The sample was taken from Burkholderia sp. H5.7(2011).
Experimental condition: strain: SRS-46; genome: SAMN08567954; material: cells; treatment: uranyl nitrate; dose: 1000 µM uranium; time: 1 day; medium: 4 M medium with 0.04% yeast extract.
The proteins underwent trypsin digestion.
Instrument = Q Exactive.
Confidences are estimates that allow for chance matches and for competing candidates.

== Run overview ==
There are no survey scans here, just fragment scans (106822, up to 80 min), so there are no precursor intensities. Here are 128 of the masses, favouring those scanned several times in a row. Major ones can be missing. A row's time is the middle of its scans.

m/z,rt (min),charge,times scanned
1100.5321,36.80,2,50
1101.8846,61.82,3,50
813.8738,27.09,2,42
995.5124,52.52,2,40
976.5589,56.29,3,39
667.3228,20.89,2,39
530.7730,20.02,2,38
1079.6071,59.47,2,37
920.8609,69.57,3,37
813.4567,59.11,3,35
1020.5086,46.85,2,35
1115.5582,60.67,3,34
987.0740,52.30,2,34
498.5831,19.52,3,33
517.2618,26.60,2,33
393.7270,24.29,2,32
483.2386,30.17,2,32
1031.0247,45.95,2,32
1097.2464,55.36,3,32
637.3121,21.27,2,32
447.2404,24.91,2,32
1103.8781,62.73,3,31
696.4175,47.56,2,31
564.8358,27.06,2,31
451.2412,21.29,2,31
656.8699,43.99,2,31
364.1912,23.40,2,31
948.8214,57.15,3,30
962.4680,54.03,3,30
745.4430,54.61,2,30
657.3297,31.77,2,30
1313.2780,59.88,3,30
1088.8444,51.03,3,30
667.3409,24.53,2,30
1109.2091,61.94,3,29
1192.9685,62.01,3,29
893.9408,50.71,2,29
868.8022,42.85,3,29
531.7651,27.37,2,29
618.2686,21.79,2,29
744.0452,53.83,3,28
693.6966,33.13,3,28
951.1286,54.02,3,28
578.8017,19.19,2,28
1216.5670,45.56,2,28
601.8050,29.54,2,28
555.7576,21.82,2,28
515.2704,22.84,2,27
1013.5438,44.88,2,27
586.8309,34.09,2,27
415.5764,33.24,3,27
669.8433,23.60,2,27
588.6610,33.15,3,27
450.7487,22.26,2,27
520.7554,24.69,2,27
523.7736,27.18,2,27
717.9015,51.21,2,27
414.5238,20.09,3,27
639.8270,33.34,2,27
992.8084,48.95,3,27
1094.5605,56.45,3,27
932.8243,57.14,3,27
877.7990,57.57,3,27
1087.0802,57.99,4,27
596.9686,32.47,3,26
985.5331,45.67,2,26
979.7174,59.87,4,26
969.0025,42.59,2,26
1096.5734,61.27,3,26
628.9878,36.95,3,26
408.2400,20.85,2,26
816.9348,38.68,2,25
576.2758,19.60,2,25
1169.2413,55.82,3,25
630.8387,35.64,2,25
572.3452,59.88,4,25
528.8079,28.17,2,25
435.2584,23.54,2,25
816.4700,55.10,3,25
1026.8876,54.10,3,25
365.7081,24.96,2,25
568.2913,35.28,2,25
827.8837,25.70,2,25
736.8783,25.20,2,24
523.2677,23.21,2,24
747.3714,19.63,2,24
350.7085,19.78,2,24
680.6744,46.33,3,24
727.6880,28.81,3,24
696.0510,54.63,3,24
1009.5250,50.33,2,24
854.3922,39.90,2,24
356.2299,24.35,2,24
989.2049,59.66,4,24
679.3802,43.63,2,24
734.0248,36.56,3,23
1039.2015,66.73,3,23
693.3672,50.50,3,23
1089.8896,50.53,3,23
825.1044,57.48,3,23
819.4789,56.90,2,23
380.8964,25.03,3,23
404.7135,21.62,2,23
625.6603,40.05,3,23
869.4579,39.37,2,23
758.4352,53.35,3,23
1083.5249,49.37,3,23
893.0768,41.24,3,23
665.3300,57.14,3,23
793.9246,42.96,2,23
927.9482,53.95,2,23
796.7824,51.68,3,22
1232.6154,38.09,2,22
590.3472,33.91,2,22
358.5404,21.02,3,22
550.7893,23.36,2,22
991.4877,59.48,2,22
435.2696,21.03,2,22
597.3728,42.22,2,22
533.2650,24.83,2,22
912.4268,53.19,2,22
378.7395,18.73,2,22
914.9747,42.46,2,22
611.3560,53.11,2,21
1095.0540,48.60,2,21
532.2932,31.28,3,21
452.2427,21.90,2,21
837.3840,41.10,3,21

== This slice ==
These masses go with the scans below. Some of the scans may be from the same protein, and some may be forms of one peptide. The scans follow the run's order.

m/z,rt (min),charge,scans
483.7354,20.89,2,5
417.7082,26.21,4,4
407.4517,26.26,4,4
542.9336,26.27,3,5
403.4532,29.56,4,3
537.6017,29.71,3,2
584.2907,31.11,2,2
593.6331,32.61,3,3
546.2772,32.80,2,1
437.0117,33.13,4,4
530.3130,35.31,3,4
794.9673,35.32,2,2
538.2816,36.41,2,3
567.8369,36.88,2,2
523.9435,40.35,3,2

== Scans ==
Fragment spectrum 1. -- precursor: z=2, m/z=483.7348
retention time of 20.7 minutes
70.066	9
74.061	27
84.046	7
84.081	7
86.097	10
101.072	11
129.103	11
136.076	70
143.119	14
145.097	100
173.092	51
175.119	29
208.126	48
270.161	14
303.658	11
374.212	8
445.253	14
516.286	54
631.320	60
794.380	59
Proposed sequence: ATYDAAQAR 0.99
From: Chemotaxis protein (WJ53_26490, A0AB73G7Y9, Burkholderia ubonensis)
Peak identities: y1 175.119, y3 374.212, y4 445.253, y5 516.286, y6 631.320, y7 794.380, b2 173.092, a2 145.097, imm T 74.061, imm Q-17 84.046, imm Q 101.072, imm Y 136.076

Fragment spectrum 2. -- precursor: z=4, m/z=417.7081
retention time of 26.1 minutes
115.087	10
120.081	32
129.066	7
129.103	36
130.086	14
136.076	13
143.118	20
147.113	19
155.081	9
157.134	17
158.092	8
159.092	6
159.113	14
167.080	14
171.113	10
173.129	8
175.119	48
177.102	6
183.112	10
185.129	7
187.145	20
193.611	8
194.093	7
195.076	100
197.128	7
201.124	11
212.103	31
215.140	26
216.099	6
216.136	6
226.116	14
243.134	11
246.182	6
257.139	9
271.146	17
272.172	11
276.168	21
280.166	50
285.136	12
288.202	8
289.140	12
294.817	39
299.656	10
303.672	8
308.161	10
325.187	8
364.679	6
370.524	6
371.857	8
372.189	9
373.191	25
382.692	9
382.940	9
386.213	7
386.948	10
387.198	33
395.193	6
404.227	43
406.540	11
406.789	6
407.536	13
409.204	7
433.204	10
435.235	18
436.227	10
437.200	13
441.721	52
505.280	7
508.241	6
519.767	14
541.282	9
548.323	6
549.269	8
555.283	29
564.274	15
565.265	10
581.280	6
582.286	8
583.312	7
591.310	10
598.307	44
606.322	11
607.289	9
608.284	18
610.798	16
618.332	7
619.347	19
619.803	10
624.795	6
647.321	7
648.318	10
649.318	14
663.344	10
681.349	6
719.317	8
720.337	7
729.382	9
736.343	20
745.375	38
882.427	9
Proposed sequence: [Carbamidomethyl]-QMLEAGVHFGHQTR 0.55; or QMLE[Carbamidomethyl]AGVHFGHQTR 0.10; or QM[Carbamidomethyl]LEAGVHFGHQTR 0.05
From: Small ribosomal subunit protein uS2 (rpsB, A0A0A5M4J9, Burkholderia cepacia), if the peptide is right
Peak identities (first sequence): y1 175.119, y2 276.168, y3 404.227, y4 541.282, y4(2+) 271.146, y5 598.307, y5(2+) 299.656, y6 745.375, y6(2+) 373.191, y7 882.427, y7(2+) 441.721, y7(3+) 294.817, y9(2+) 519.767, y10(2+) 555.283, y10(3+) 370.524, y11(2+) 619.803, b10(2+) 564.274, y3-18 386.213, y3-17 387.198, y3-18(2+) 193.611, y5-17 581.280, y6-17(2+) 364.679, y7-17(2+) 433.204, y11-18(2+) 610.798, a1 158.092, imm F 120.081

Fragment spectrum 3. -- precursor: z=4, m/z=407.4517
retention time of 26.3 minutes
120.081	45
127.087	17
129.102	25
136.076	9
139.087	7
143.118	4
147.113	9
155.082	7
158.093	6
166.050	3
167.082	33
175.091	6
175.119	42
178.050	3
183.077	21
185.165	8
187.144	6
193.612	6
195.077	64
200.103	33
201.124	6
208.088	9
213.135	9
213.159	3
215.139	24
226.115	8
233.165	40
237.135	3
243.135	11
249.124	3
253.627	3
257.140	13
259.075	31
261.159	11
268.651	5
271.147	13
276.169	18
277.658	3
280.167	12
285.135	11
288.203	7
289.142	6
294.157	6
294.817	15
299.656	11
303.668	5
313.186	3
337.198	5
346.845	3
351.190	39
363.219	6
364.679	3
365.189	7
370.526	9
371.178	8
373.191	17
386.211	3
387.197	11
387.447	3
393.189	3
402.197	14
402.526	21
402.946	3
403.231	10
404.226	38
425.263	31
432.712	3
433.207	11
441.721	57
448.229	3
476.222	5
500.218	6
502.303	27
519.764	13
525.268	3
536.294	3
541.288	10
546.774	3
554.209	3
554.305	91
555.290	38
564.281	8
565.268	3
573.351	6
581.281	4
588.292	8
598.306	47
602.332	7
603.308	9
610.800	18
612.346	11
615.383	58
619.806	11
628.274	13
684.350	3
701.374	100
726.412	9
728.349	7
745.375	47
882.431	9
Proposed sequence: QM[Oxidation]LEAGVHFGHQTR 0.99
From: Small ribosomal subunit protein uS2 (rpsB, A0A0A5M4J9, Burkholderia cepacia)
Peak identities: y1 175.119, y2 276.169, y3 404.226, y4 541.288, y4(2+) 271.147, y5 598.306, y5(2+) 299.656, y6 745.375, y6(2+) 373.191, y7(2+) 441.721, y7(3+) 294.817, y9(2+) 519.764, y9(3+) 346.845, y10(2+) 555.290, y10(3+) 370.526, y11(2+) 619.806, y1-17 158.093, y3-18 386.211, y3-17 387.197, y3-18(2+) 193.612, y5-17 581.281, y6-17 728.349, y6-17(2+) 364.679, y7-17(2+) 433.207, y10-17(2+) 546.774, y11-18(2+) 610.800, b2-17 259.075, b3-18 371.178, b4-18 500.218, b5-64 525.268, b6-18 628.274, p-18(4+) 402.946, int. LE-28 215.139, int. VH 237.135, int. LE 243.135, int. HF-28 257.140, int. HF 285.135, int. GVH 294.157, imm F 120.081

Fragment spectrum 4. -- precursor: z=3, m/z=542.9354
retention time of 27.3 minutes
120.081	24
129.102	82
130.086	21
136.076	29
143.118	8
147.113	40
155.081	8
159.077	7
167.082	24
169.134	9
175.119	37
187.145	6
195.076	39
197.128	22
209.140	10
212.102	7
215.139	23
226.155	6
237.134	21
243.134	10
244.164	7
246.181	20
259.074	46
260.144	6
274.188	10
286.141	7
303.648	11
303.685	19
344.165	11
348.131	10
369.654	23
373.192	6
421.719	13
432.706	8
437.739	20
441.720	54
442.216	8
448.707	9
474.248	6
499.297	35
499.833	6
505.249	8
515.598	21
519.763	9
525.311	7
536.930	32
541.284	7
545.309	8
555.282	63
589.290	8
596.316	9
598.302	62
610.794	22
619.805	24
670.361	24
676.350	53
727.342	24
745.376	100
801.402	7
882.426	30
Same neutral mass as scan 3, at another charge. Shared peaks include scan 3's y4, y5, y6, y6(2+), y7(2+), y9(2+), y10(2+) and y11(2+).
Proposed sequence: QM[Oxidation]LEAGVHFGHQTR 0.99
From: Small ribosomal subunit protein uS2 (rpsB, A0A0A5M4J9, Burkholderia cepacia)
Peak identities: y1 175.119, y4 541.284, y5 598.302, y6 745.376, y6(2+) 373.192, y7(2+) 441.720, y9(2+) 519.763, y10(2+) 555.282, y11(2+) 619.805, y12(2+) 676.350, b8 882.426, y11-18(2+) 610.794, b2-64 212.102, b2-17 259.074, b7-18 727.342, b8-18(2+) 432.706, p-18(3+) 536.930, int. VH-28 209.140, int. LE-28 215.139, int. VH 237.134, int. LE 243.134, imm F 120.081

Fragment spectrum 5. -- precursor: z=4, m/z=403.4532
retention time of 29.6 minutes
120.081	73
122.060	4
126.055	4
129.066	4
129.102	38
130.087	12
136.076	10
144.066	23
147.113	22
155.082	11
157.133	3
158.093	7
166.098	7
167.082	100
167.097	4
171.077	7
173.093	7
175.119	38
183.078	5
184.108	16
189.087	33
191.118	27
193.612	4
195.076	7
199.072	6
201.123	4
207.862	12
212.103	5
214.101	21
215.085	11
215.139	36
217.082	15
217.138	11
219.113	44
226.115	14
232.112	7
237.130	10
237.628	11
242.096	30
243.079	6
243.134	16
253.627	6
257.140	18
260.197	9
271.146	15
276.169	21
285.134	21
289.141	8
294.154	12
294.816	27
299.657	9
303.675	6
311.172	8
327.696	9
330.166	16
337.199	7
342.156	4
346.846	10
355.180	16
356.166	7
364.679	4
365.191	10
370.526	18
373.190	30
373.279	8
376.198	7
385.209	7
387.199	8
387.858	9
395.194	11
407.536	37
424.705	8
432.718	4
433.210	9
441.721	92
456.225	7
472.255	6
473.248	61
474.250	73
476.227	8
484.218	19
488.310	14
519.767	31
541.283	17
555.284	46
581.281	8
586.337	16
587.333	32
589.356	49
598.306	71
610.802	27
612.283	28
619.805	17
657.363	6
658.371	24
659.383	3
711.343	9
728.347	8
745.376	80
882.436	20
Against scan 3, the neutral mass is about 15.99 Da lighter. Shared peaks include that scan's y6, y7(2+), y7(3+), y9(2+), y9(3+), y10(2+), y10(3+) and y11(2+).
Proposed sequence: QMLEAGVHFGHQTR 0.99
From: Small ribosomal subunit protein uS2 (rpsB, A0A0A5M4J9, Burkholderia cepacia)
Peak identities: y1 175.119, y2 276.169, y4 541.283, y4(2+) 271.146, y5 598.306, y5(2+) 299.657, y6 745.376, y7 882.436, y7(2+) 441.721, y7(3+) 294.816, y9(2+) 519.767, y9(3+) 346.846, y10(2+) 555.284, y10(3+) 370.526, y11(2+) 619.805, b3 373.190, y1-17 158.093, y3-17 387.199, y3-18(2+) 193.612, y5-17 581.281, y6-17 728.347, y6-17(2+) 364.679, y7-18(2+) 432.718, y7-17(2+) 433.210, y11-18(2+) 610.802, b2-18 242.096, b2-17 243.079, b3-18 355.180, b3-17 356.166, b4-18 484.218, b6-18 612.283, b7-18 711.343, b8-18(2+) 424.705, a2 232.112, int. AG 129.066, int. LE-28 215.139, int. LE 243.134, int. HF-28 257.140, int. HF 285.134, int. GVH 294.154, int. HFG 342.156, int. AGVH 365.191, imm F 120.081

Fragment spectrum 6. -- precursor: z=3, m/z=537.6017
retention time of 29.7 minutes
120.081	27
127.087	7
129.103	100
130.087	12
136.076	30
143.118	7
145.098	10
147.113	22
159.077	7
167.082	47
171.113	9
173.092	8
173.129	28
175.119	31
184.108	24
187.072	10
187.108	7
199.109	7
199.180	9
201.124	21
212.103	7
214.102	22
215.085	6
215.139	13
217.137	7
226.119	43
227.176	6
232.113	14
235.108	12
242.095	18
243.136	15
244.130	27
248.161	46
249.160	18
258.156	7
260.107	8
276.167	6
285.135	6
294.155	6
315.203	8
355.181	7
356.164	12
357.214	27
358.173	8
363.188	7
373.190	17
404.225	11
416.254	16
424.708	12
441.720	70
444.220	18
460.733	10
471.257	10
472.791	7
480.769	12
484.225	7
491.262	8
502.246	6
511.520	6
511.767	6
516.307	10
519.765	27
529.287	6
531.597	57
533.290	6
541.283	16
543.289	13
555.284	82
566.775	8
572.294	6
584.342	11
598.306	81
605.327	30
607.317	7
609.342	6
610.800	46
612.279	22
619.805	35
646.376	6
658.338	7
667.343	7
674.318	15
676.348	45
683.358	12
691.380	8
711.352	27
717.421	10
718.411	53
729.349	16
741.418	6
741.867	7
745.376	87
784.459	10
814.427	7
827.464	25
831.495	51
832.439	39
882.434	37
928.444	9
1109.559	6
Same neutral mass as scan 5, at another charge and at about the same time. The peaks in common include that scan's y4, y5, y6, y7, y7(2+), y9(2+), y10(2+) and y11(2+).
Proposed sequence: QMLEAGVHFGHQTR 0.99
From: Small ribosomal subunit protein uS2 (rpsB, A0A0A5M4J9, Burkholderia cepacia)
Peak identities: y1 175.119, y2 276.167, y3 404.225, y4 541.283, y5 598.306, y6 745.376, y7 882.434, y7(2+) 441.720, y9(2+) 519.765, y10 1109.559, y10(2+) 555.284, y11(2+) 619.805, y12(2+) 676.348, y13(2+) 741.867, b2 260.107, b3 373.190, y2-18 258.156, y11-18(2+) 610.800, y12-18(2+) 667.343, b2-18 242.095, b3-18 355.181, b3-17 356.164, b4-18 484.225, b6-18 612.279, b7-18 711.352, b8-18(2+) 424.708, a2 232.113, p-18(3+) 531.597, int. LE-28 215.139, int. LE 243.136, int. HF 285.135, int. GVH 294.155, imm F 120.081

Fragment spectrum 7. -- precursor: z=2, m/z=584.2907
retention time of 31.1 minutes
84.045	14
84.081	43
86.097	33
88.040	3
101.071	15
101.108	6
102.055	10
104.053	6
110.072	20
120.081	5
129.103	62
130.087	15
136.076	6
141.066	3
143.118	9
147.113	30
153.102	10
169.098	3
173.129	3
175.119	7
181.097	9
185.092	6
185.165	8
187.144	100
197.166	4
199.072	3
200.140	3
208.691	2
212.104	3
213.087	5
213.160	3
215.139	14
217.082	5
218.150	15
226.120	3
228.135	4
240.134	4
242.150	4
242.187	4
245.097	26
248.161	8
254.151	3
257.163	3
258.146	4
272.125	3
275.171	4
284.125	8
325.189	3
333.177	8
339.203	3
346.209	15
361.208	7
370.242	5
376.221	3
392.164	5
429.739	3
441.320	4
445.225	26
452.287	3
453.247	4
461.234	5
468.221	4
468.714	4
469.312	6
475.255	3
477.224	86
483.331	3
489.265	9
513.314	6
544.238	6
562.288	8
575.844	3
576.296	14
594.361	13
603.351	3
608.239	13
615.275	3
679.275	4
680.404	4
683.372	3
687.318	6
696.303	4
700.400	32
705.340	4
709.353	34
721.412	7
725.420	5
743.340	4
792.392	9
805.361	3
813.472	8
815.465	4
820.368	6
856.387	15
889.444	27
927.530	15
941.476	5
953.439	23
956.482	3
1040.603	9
Proposed sequence: TLPM[Oxidation]FTDAQK 0.99
From: Small ribosomal subunit protein uS2 (rpsB, A0A0A5M4J9, Burkholderia cepacia)
Peak identities: y1 147.113, y2 275.171, y3 346.209, y4 461.234, y5 562.288, y6 709.353, y7 856.387, y8 953.439, y8(2+) 477.224, b2 215.139, y1-18 129.103, y1-17 130.087, y2-18 257.163, y2-17 258.146, y7-64 792.392, y8-64 889.444, y8-64(2+) 445.225, y8-18(2+) 468.221, y8-17(2+) 468.714, a2 187.144, int. PM[Oxidation]F 392.164, int. PM[Oxidation]FTD 608.239, int. PM[Oxidation]FTDA 679.275, imm Q-17 84.045, imm K-17 84.081, imm L/I 86.097, imm D 88.040, imm Q 101.071, imm K 101.108, imm M 104.053, imm F 120.081

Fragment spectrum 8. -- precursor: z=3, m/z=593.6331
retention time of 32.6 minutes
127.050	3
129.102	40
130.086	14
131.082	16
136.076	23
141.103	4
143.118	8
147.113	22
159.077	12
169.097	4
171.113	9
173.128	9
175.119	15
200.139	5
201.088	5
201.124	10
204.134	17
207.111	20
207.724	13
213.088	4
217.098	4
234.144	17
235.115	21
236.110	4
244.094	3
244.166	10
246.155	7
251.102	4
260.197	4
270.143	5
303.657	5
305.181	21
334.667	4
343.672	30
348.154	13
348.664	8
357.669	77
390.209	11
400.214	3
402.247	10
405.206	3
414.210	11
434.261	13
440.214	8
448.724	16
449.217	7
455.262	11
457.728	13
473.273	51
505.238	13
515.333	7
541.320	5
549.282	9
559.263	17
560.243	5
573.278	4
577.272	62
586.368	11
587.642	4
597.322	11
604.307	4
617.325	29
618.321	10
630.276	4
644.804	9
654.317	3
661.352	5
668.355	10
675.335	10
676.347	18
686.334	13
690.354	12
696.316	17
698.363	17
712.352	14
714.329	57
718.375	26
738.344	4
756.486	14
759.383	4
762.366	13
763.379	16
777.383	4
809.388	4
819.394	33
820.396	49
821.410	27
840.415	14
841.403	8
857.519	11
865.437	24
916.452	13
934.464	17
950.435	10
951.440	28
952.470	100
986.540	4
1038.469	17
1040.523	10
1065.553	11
Proposed sequence: HPGID[Carbamidomethyl]HISFTGSPATGK 0.60; or [Carbamidomethyl]-HPGIDHISFTGSPATGK 0.10
From: Aldehyde dehydrogenase (BGV66_10255, A0ABD6Q6W1, Burkholderia ubonensis), if the peptide is right
Peak identities (first sequence): y1 147.113, y2 204.134, y3 305.181, y5 473.273, y7 617.325, y8 718.375, y9 865.437, y10 952.470, y11 1065.553, y16(2+) 821.410, b2 235.115, b5 577.272, b6 714.329, b6(2+) 357.669, b7(2+) 414.210, b8(2+) 457.728, y1-18 129.102, y1-17 130.086, y5-18 455.262, y10-18 934.464, b5-18 559.263, b6-18 696.316, b6-18(2+) 348.664, b7-18(2+) 405.206, b8-18(2+) 448.724, b12-18(2+) 644.804, a6 686.334, int. TG-28 131.082, int. PA-28 141.103, int. GI-28 143.118, int. TG 159.077, int. PA 169.097, int. GI 171.113, int. IS-28 173.128, int. IS 201.124, int. PAT 270.143, int. PGID[Carbamidomethyl] 440.214, int. PGID[Carbamidomethyl]HI 690.354

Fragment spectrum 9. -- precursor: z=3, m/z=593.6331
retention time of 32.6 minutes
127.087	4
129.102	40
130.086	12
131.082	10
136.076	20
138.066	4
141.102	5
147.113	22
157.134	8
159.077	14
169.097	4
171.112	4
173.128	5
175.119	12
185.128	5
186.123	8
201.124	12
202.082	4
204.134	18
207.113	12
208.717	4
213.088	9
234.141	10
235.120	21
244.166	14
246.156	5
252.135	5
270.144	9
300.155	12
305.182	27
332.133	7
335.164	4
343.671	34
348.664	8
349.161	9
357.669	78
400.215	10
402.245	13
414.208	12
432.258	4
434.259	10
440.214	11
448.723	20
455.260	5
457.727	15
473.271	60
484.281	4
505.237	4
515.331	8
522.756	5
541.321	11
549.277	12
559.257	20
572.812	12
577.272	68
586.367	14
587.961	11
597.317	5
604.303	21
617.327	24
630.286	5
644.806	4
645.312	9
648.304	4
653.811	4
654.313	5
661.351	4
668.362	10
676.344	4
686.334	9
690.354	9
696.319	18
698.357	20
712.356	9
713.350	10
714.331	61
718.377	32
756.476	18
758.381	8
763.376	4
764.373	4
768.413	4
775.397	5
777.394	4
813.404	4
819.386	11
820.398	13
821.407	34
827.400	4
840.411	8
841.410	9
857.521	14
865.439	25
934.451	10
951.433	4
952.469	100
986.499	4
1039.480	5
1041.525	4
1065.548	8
Proposed sequence: HPGID[Carbamidomethyl]HISFTGSPATGK 0.40; or [Carbamidomethyl]-HPGIDHISFTGSPATGK 0.20
From: Aldehyde dehydrogenase (BGV66_10255, A0ABD6Q6W1, Burkholderia ubonensis), if the peptide is right
Peak identities (first sequence): y1 147.113, y2 204.134, y3 305.182, y5 473.271, y7 617.327, y8 718.377, y9 865.439, y10 952.469, y11 1065.548, y16(2+) 821.407, b2 235.120, b5 577.272, b6 714.331, b6(2+) 357.669, b7(2+) 414.208, b8(2+) 457.727, b12(2+) 653.811, y1-18 129.102, y1-17 130.086, y2-18 186.123, y5-18 455.260, y7-18(2+) 300.155, y10-18 934.451, y15-17(2+) 764.373, b5-18 559.257, b6-18 696.319, b6-18(2+) 348.664, b8-18(2+) 448.723, b12-18(2+) 644.806, a5 549.277, a6 686.334, p-17(3+) 587.961, int. TG-28 131.082, int. PA-28 141.102, int. TG 159.077, int. PA 169.097, int. GI 171.112, int. IS-28 173.128, int. IS 201.124, int. PAT-18 252.135, int. PAT 270.144, int. PGID[Carbamidomethyl] 440.214, int. PGID[Carbamidomethyl]HI 690.354, b12(2+) iso1 654.313

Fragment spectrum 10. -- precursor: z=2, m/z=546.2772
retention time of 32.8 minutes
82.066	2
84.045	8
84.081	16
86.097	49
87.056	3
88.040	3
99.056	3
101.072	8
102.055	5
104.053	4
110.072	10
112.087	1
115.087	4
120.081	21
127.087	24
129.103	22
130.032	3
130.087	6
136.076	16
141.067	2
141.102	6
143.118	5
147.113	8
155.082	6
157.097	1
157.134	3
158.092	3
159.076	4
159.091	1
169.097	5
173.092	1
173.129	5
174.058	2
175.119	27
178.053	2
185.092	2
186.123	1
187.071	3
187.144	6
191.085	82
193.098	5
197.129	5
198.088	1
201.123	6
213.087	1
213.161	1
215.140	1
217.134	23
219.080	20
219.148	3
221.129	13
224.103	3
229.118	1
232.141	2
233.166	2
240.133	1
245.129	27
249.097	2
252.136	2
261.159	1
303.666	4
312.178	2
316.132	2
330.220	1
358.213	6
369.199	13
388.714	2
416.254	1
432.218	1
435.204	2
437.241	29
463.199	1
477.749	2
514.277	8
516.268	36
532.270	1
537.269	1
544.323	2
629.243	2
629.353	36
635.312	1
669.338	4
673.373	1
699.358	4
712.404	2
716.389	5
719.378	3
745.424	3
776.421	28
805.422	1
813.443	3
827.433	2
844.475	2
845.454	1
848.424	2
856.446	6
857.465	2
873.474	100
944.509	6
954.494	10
Proposed sequence: M[Oxidation]APFIFGHR 0.99
From: Small ribosomal subunit protein uS2 (rpsB, A0A0A5M4J9, Burkholderia cepacia)
Peak identities: y1 175.119, y2 312.178, y3 369.199, y4 516.268, y5 629.353, y6 776.421, y6(2+) 388.714, y7 873.474, y7(2+) 437.241, y8 944.509, b2 219.080, b3 316.132, b4 463.199, y1-17 158.092, y7-17 856.446, b2-64 155.082, b3-64 252.136, a2 191.085, a4 435.204, p-64(2+) 514.277, p-18(2+) 537.269, int. AP-28 141.102, int. AP 169.097, int. PF-28 217.134, int. FI-28 233.166, int. PF 245.129, int. FI 261.159, int. PFI 358.213, int. PFIFGH 699.358, imm L/I 86.097, imm M 104.053, imm H 110.072, imm R-17 112.087, imm F 120.081

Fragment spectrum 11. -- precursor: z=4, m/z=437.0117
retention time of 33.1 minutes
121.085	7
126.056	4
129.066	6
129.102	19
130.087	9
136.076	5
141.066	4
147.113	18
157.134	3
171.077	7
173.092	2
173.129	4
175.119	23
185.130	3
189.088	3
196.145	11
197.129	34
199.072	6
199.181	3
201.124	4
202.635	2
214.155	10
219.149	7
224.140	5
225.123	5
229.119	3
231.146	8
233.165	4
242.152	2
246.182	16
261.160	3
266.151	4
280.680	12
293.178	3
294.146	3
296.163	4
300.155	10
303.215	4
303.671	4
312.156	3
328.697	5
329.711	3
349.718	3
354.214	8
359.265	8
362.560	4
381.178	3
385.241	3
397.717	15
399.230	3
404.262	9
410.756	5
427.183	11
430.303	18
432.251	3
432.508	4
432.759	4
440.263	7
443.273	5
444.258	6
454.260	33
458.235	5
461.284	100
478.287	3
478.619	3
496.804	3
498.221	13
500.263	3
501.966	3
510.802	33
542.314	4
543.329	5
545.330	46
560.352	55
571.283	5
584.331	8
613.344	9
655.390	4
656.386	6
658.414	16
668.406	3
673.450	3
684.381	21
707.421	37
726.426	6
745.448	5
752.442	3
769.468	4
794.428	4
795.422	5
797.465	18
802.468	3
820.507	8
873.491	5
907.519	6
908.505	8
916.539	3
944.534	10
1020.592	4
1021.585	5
Proposed sequence: QLAANRGTILFVGTKR 0.99
From: Small ribosomal subunit protein uS2 (rpsB, A0A0A5M4J9, Burkholderia cepacia)
Peak identities: y1 175.119, y2 303.215, y3 404.262, y3(2+) 202.635, y4 461.284, y4(2+) 231.146, y5 560.352, y5(2+) 280.680, y6 707.421, y6(2+) 354.214, y7 820.507, y7(2+) 410.756, y13(3+) 478.287, y14(2+) 752.442, y14(3+) 501.966, b2 242.152, y4-18 443.273, y4-17 444.258, y5-17 543.329, b2-18 224.140, b2-17 225.123, b3-17 296.163, b8-18 794.428, b8-18(2+) 397.717, b9-18 907.519, b9-17 908.505, b9-18(2+) 454.260, b10-18 1020.592, b10-17 1021.585, b10-18(2+) 510.802, b11-18(2+) 584.331, a2 214.155, p-18(4+) 432.508, p-17(4+) 432.759, int. LA-28 157.134, int. LA 185.130, int. LF-28 233.165, int. LF 261.160, y13(3+) iso1 478.619

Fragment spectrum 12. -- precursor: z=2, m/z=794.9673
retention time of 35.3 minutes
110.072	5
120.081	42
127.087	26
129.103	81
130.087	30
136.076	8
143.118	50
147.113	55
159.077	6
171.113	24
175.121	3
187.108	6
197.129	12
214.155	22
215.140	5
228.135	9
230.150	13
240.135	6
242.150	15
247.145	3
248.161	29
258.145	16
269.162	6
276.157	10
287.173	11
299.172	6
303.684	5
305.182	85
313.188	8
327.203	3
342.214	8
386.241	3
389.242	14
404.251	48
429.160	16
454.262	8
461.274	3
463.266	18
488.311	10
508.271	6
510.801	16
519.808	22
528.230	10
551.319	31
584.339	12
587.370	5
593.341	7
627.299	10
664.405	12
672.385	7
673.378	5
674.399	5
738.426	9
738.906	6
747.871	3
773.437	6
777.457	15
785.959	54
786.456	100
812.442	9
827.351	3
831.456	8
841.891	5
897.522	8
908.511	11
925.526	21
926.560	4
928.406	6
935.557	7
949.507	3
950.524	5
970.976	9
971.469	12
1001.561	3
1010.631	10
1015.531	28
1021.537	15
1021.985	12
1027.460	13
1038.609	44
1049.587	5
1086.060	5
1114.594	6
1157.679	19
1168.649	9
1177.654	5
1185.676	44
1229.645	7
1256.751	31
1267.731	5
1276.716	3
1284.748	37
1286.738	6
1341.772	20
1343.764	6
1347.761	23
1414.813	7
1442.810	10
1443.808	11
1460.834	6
Compared with scan 11, this peptide measures about 156.10 Da lighter. Shared peaks include scan 11's b2. Shifted by that mass: that scan's y2 to 147.113 (y1 here), y3 to 248.161 (y2 here), y4 to 305.182 (y3 here), y5 to 404.251 (y4 here), y6 to 551.319 (y5 here).
Proposed sequence: QLAANRGTILFVGTK 0.95
From: Small ribosomal subunit protein uS2 (rpsB, A0A0A5M4J9, Burkholderia cepacia)
Peak identities: y1 147.113, y2 248.161, y3 305.182, y4 404.251, y5 551.319, y6 664.405, y9 935.557, y13(2+) 674.399, b2 242.150, b3 313.188, b8 812.442, b9 925.526, b9(2+) 463.266, b10 1038.609, b10(2+) 519.808, b11 1185.676, b11(2+) 593.341, b12 1284.748, b13 1341.772, b14 1442.810, y1-18 129.103, y1-17 130.087, y2-18 230.150, y3-18 287.173, y4-18 386.241, b9-18(2+) 454.262, b10-18(2+) 510.801, b11-17 1168.649, b11-18(2+) 584.339, b12-17 1267.731, a2 214.155, a9 897.522, a11 1157.679, a12 1256.751, a14 1414.813, p-18(2+) 785.959, p-17(2+) 786.456, int. GT 159.077, int. TI-18 197.129, int. TI 215.140, int. VGT-18 240.135, int. FV 247.145, int. VGT 258.145, imm F 120.081, b14 iso1 1443.808

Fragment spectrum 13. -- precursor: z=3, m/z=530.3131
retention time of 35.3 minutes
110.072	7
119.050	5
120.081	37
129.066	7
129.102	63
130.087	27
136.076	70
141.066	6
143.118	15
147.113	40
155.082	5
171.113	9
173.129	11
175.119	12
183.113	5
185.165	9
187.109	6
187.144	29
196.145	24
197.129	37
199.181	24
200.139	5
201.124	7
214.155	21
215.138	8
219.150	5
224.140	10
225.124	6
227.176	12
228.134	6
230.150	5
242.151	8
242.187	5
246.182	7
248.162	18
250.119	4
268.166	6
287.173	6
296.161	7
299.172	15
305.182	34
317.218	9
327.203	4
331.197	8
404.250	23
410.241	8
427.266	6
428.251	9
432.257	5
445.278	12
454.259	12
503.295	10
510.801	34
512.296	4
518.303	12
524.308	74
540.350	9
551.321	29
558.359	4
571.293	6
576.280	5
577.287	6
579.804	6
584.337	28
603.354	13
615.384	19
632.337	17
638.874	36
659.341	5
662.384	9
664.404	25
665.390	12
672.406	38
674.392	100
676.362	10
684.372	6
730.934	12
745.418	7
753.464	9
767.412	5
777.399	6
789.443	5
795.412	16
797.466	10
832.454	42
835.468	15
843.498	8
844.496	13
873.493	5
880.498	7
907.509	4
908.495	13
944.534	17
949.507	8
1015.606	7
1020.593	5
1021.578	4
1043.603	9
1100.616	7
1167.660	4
The same neutral mass as scan 12, at another charge and at about the same time. Recurring here: that scan's b2, y1, y2, y3, y4, y5, y6 and y13(2+).
Proposed sequence: QLAANRGTILFVGTK 0.99
From: Small ribosomal subunit protein uS2 (rpsB, A0A0A5M4J9, Burkholderia cepacia)
Peak identities: y1 147.113, y2 248.162, y3 305.182, y4 404.250, y5 551.321, y6 664.404, y11(2+) 603.354, y12(2+) 638.874, y13(2+) 674.392, y14(2+) 730.934, b2 242.151, y1-18 129.102, y1-17 130.087, y2-18 230.150, y3-18 287.173, y13-18(2+) 665.390, b2-18 224.140, b2-17 225.124, b3-17 296.161, b8-17 795.412, b9-18 907.509, b9-17 908.495, b9-18(2+) 454.259, b10-18 1020.593, b10-17 1021.578, b10-18(2+) 510.801, b11-18 1167.660, b11-18(2+) 584.337, b13-18(2+) 662.384, a2 214.155, p-18(3+) 524.308, int. TI-28 187.144, int. TI-18 197.129, int. IL-28 199.181, int. TI 215.138, int. IL 227.176, imm F 120.081

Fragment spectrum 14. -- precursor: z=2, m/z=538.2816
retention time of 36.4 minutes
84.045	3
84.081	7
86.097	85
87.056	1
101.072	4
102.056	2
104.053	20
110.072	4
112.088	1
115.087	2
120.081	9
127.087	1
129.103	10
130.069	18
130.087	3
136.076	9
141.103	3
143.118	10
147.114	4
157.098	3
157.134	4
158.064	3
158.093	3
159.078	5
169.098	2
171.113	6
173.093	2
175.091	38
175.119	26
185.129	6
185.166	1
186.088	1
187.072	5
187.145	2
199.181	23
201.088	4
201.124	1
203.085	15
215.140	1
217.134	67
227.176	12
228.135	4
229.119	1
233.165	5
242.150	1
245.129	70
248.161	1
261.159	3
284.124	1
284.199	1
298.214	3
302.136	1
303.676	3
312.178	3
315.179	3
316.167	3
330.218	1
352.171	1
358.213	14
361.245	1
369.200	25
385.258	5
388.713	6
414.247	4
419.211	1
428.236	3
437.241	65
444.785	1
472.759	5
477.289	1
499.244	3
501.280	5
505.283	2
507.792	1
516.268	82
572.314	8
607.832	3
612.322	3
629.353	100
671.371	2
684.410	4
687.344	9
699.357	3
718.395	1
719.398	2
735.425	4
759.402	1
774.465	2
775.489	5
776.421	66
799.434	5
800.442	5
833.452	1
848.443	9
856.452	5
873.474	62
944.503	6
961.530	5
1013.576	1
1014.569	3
Against scan 10, this peptide measures about 15.99 Da lighter. Shared peaks include that scan's y3, y4, y5, y6, y6(2+), y7, y7(2+) and y8. Moved by the same mass: that scan's b2 to 203.085.
Proposed sequence: MAPFIFGHR 0.99
From: Small ribosomal subunit protein uS2 (rpsB, A0A0A5M4J9, Burkholderia cepacia)
Peak identities: y1 175.119, y2 312.178, y3 369.200, y4 516.268, y5 629.353, y5(2+) 315.179, y6 776.421, y6(2+) 388.713, y7 873.474, y7(2+) 437.241, y8 944.503, y8(2+) 472.759, b2 203.085, y1-17 158.093, y3-17 352.171, y4-17 499.244, y5-17 612.322, y7-17 856.452, a2 175.091, int. AP-28 141.103, int. AP 169.098, int. PF-28 217.134, int. FI-28 233.165, int. PF 245.129, int. FI 261.159, int. APF 316.167, int. PFI 358.213, int. PFIF 505.283, int. PFIFGH 699.357, imm L/I 86.097, imm M 104.053, imm H 110.072, imm R-17 112.088, imm F 120.081

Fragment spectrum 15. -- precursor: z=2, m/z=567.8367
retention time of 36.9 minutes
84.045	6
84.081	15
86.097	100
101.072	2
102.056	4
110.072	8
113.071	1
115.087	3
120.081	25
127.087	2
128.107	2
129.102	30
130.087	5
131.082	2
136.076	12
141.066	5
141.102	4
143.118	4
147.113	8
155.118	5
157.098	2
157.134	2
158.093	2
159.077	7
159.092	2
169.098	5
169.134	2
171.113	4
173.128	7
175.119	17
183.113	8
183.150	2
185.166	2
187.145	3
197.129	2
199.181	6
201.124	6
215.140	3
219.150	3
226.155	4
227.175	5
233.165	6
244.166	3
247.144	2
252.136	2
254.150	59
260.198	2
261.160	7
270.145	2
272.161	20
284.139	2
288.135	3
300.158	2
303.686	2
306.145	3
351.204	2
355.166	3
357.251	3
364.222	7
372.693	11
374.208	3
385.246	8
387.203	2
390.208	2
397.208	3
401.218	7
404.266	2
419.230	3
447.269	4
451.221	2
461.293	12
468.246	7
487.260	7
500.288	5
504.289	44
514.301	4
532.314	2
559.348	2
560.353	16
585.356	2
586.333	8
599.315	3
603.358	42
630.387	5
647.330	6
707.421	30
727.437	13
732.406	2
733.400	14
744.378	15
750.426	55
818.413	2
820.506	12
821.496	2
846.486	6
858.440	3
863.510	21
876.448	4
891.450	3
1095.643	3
Proposed sequence: GTILFVGTK[Carbamyl]R 0.90
From: Small ribosomal subunit protein uS2 (rpsB, A0A0A5M4J9, Burkholderia cepacia)
Peak identities: y1 175.119, y3 447.269, y4 504.289, y5 603.358, y6 750.426, y7 863.510, b2 159.077, b3 272.161, b4 385.246, b5 532.314, y1-17 158.093, y4-17 487.260, y5-17 586.333, y6-17 733.400, y7-17 846.486, b2-18 141.066, b3-18 254.150, b5-18 514.301, a2 131.082, a3 244.166, a4 357.251, int. VG-28 129.102, int. VG 157.098, int. TI-28 187.145, int. TI-18 197.129, int. IL-28 199.181, int. TI 215.140, int. FV-28 219.150, int. IL 227.175, int. LF-28 233.165, int. FV 247.144, int. LF 261.160, imm L/I 86.097, imm F 120.081

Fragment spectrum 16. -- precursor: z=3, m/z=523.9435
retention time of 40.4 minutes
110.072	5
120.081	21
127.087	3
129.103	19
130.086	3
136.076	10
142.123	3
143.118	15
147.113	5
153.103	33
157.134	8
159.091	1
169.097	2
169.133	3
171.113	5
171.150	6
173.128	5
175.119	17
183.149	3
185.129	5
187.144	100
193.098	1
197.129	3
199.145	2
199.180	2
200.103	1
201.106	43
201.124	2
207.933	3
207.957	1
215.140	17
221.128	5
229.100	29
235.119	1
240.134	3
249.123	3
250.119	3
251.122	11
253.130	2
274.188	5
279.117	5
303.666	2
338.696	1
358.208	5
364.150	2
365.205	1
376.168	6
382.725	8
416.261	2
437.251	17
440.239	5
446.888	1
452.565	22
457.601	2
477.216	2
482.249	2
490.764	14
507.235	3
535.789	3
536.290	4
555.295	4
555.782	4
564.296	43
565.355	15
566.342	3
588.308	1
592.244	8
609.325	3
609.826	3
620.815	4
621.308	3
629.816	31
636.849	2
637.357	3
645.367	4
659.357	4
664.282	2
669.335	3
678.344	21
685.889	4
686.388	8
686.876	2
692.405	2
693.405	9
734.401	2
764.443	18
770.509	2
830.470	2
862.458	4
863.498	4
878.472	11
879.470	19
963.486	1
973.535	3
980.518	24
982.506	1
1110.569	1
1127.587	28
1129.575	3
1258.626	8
Compared with scan 7, the neutral mass is about 402.24 Da heavier. Shared peaks include that scan's b2. Moved by the same mass, divided by the ion's charge: scan 7's y7 to 1258.626 (y10 here), y8(2+) to 678.344 (y11(2+) here).
Proposed sequence: TLPMFTDAQKYVR 0.99
From: Small ribosomal subunit protein uS2 (rpsB, A0A0A5M4J9, Burkholderia cepacia)
Peak identities: y1 175.119, y2 274.188, y3 437.251, y5 693.405, y6 764.443, y6(2+) 382.725, y7 879.470, y7(2+) 440.239, y8 980.518, y8(2+) 490.764, y9 1127.587, y9(2+) 564.296, y10 1258.626, y10(2+) 629.816, y11(2+) 678.344, y11(3+) 452.565, b2 215.140, y5-17(2+) 338.696, y8-17 963.486, y8-17(2+) 482.249, y9-17 1110.569, y9-18(2+) 555.295, y9-17(2+) 555.782, y10-18(2+) 620.815, y10-17(2+) 621.308, y11-18(2+) 669.335, b2-18 197.129, a2 187.144, int. AQ 200.103, int. PM-28 201.106, int. FT-28 221.128, int. PM 229.100, int. FT 249.123, int. MF-28 251.122, int. MF 279.117, int. FTD 364.150, int. PMF 376.168, int. PMFT 477.216, int. PMFTD 592.244, imm F 120.081, imm Y 136.076

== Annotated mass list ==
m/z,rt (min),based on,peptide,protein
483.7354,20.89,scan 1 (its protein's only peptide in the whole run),ATYDAAQAR,Chemotaxis protein (A0AB73G7Y9) (rests on one peptide)
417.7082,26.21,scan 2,[Carbamidomethyl]-QMLEAGVHFGHQTR (uncertain),"rpsB, if the peptide is right"
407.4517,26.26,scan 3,QM[Oxidation]LEAGVHFGHQTR,rpsB
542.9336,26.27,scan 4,QM[Oxidation]LEAGVHFGHQTR,rpsB
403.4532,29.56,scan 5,QMLEAGVHFGHQTR,rpsB
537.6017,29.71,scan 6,QMLEAGVHFGHQTR,rpsB
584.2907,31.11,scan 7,TLPM[Oxidation]FTDAQK,rpsB
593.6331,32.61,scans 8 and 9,HPGID[Carbamidomethyl]HISFTGSPATGK (uncertain),"Aldehyde dehydrogenase (A0ABD6Q6W1), if the peptide is right"
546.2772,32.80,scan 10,M[Oxidation]APFIFGHR,rpsB
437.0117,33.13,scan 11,QLAANRGTILFVGTKR,rpsB
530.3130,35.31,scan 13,QLAANRGTILFVGTK,rpsB
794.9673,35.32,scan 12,QLAANRGTILFVGTK,rpsB
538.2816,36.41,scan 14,MAPFIFGHR,rpsB
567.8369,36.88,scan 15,GTILFVGTK[Carbamyl]R,rpsB
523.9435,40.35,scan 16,TLPMFTDAQKYVR,rpsB

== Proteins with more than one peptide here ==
- Scans 3, 4, 5, 6, 7, 10, 11, 12, 13, 14, 15 and 16: 7 peptides of Small ribosomal subunit protein uS2 (rpsB, A0A0A5M4J9, Burkholderia cepacia). These scans cover residues 7-20, 26-34 and 45-73 of its 246 residues. Scan 2 may belong here too.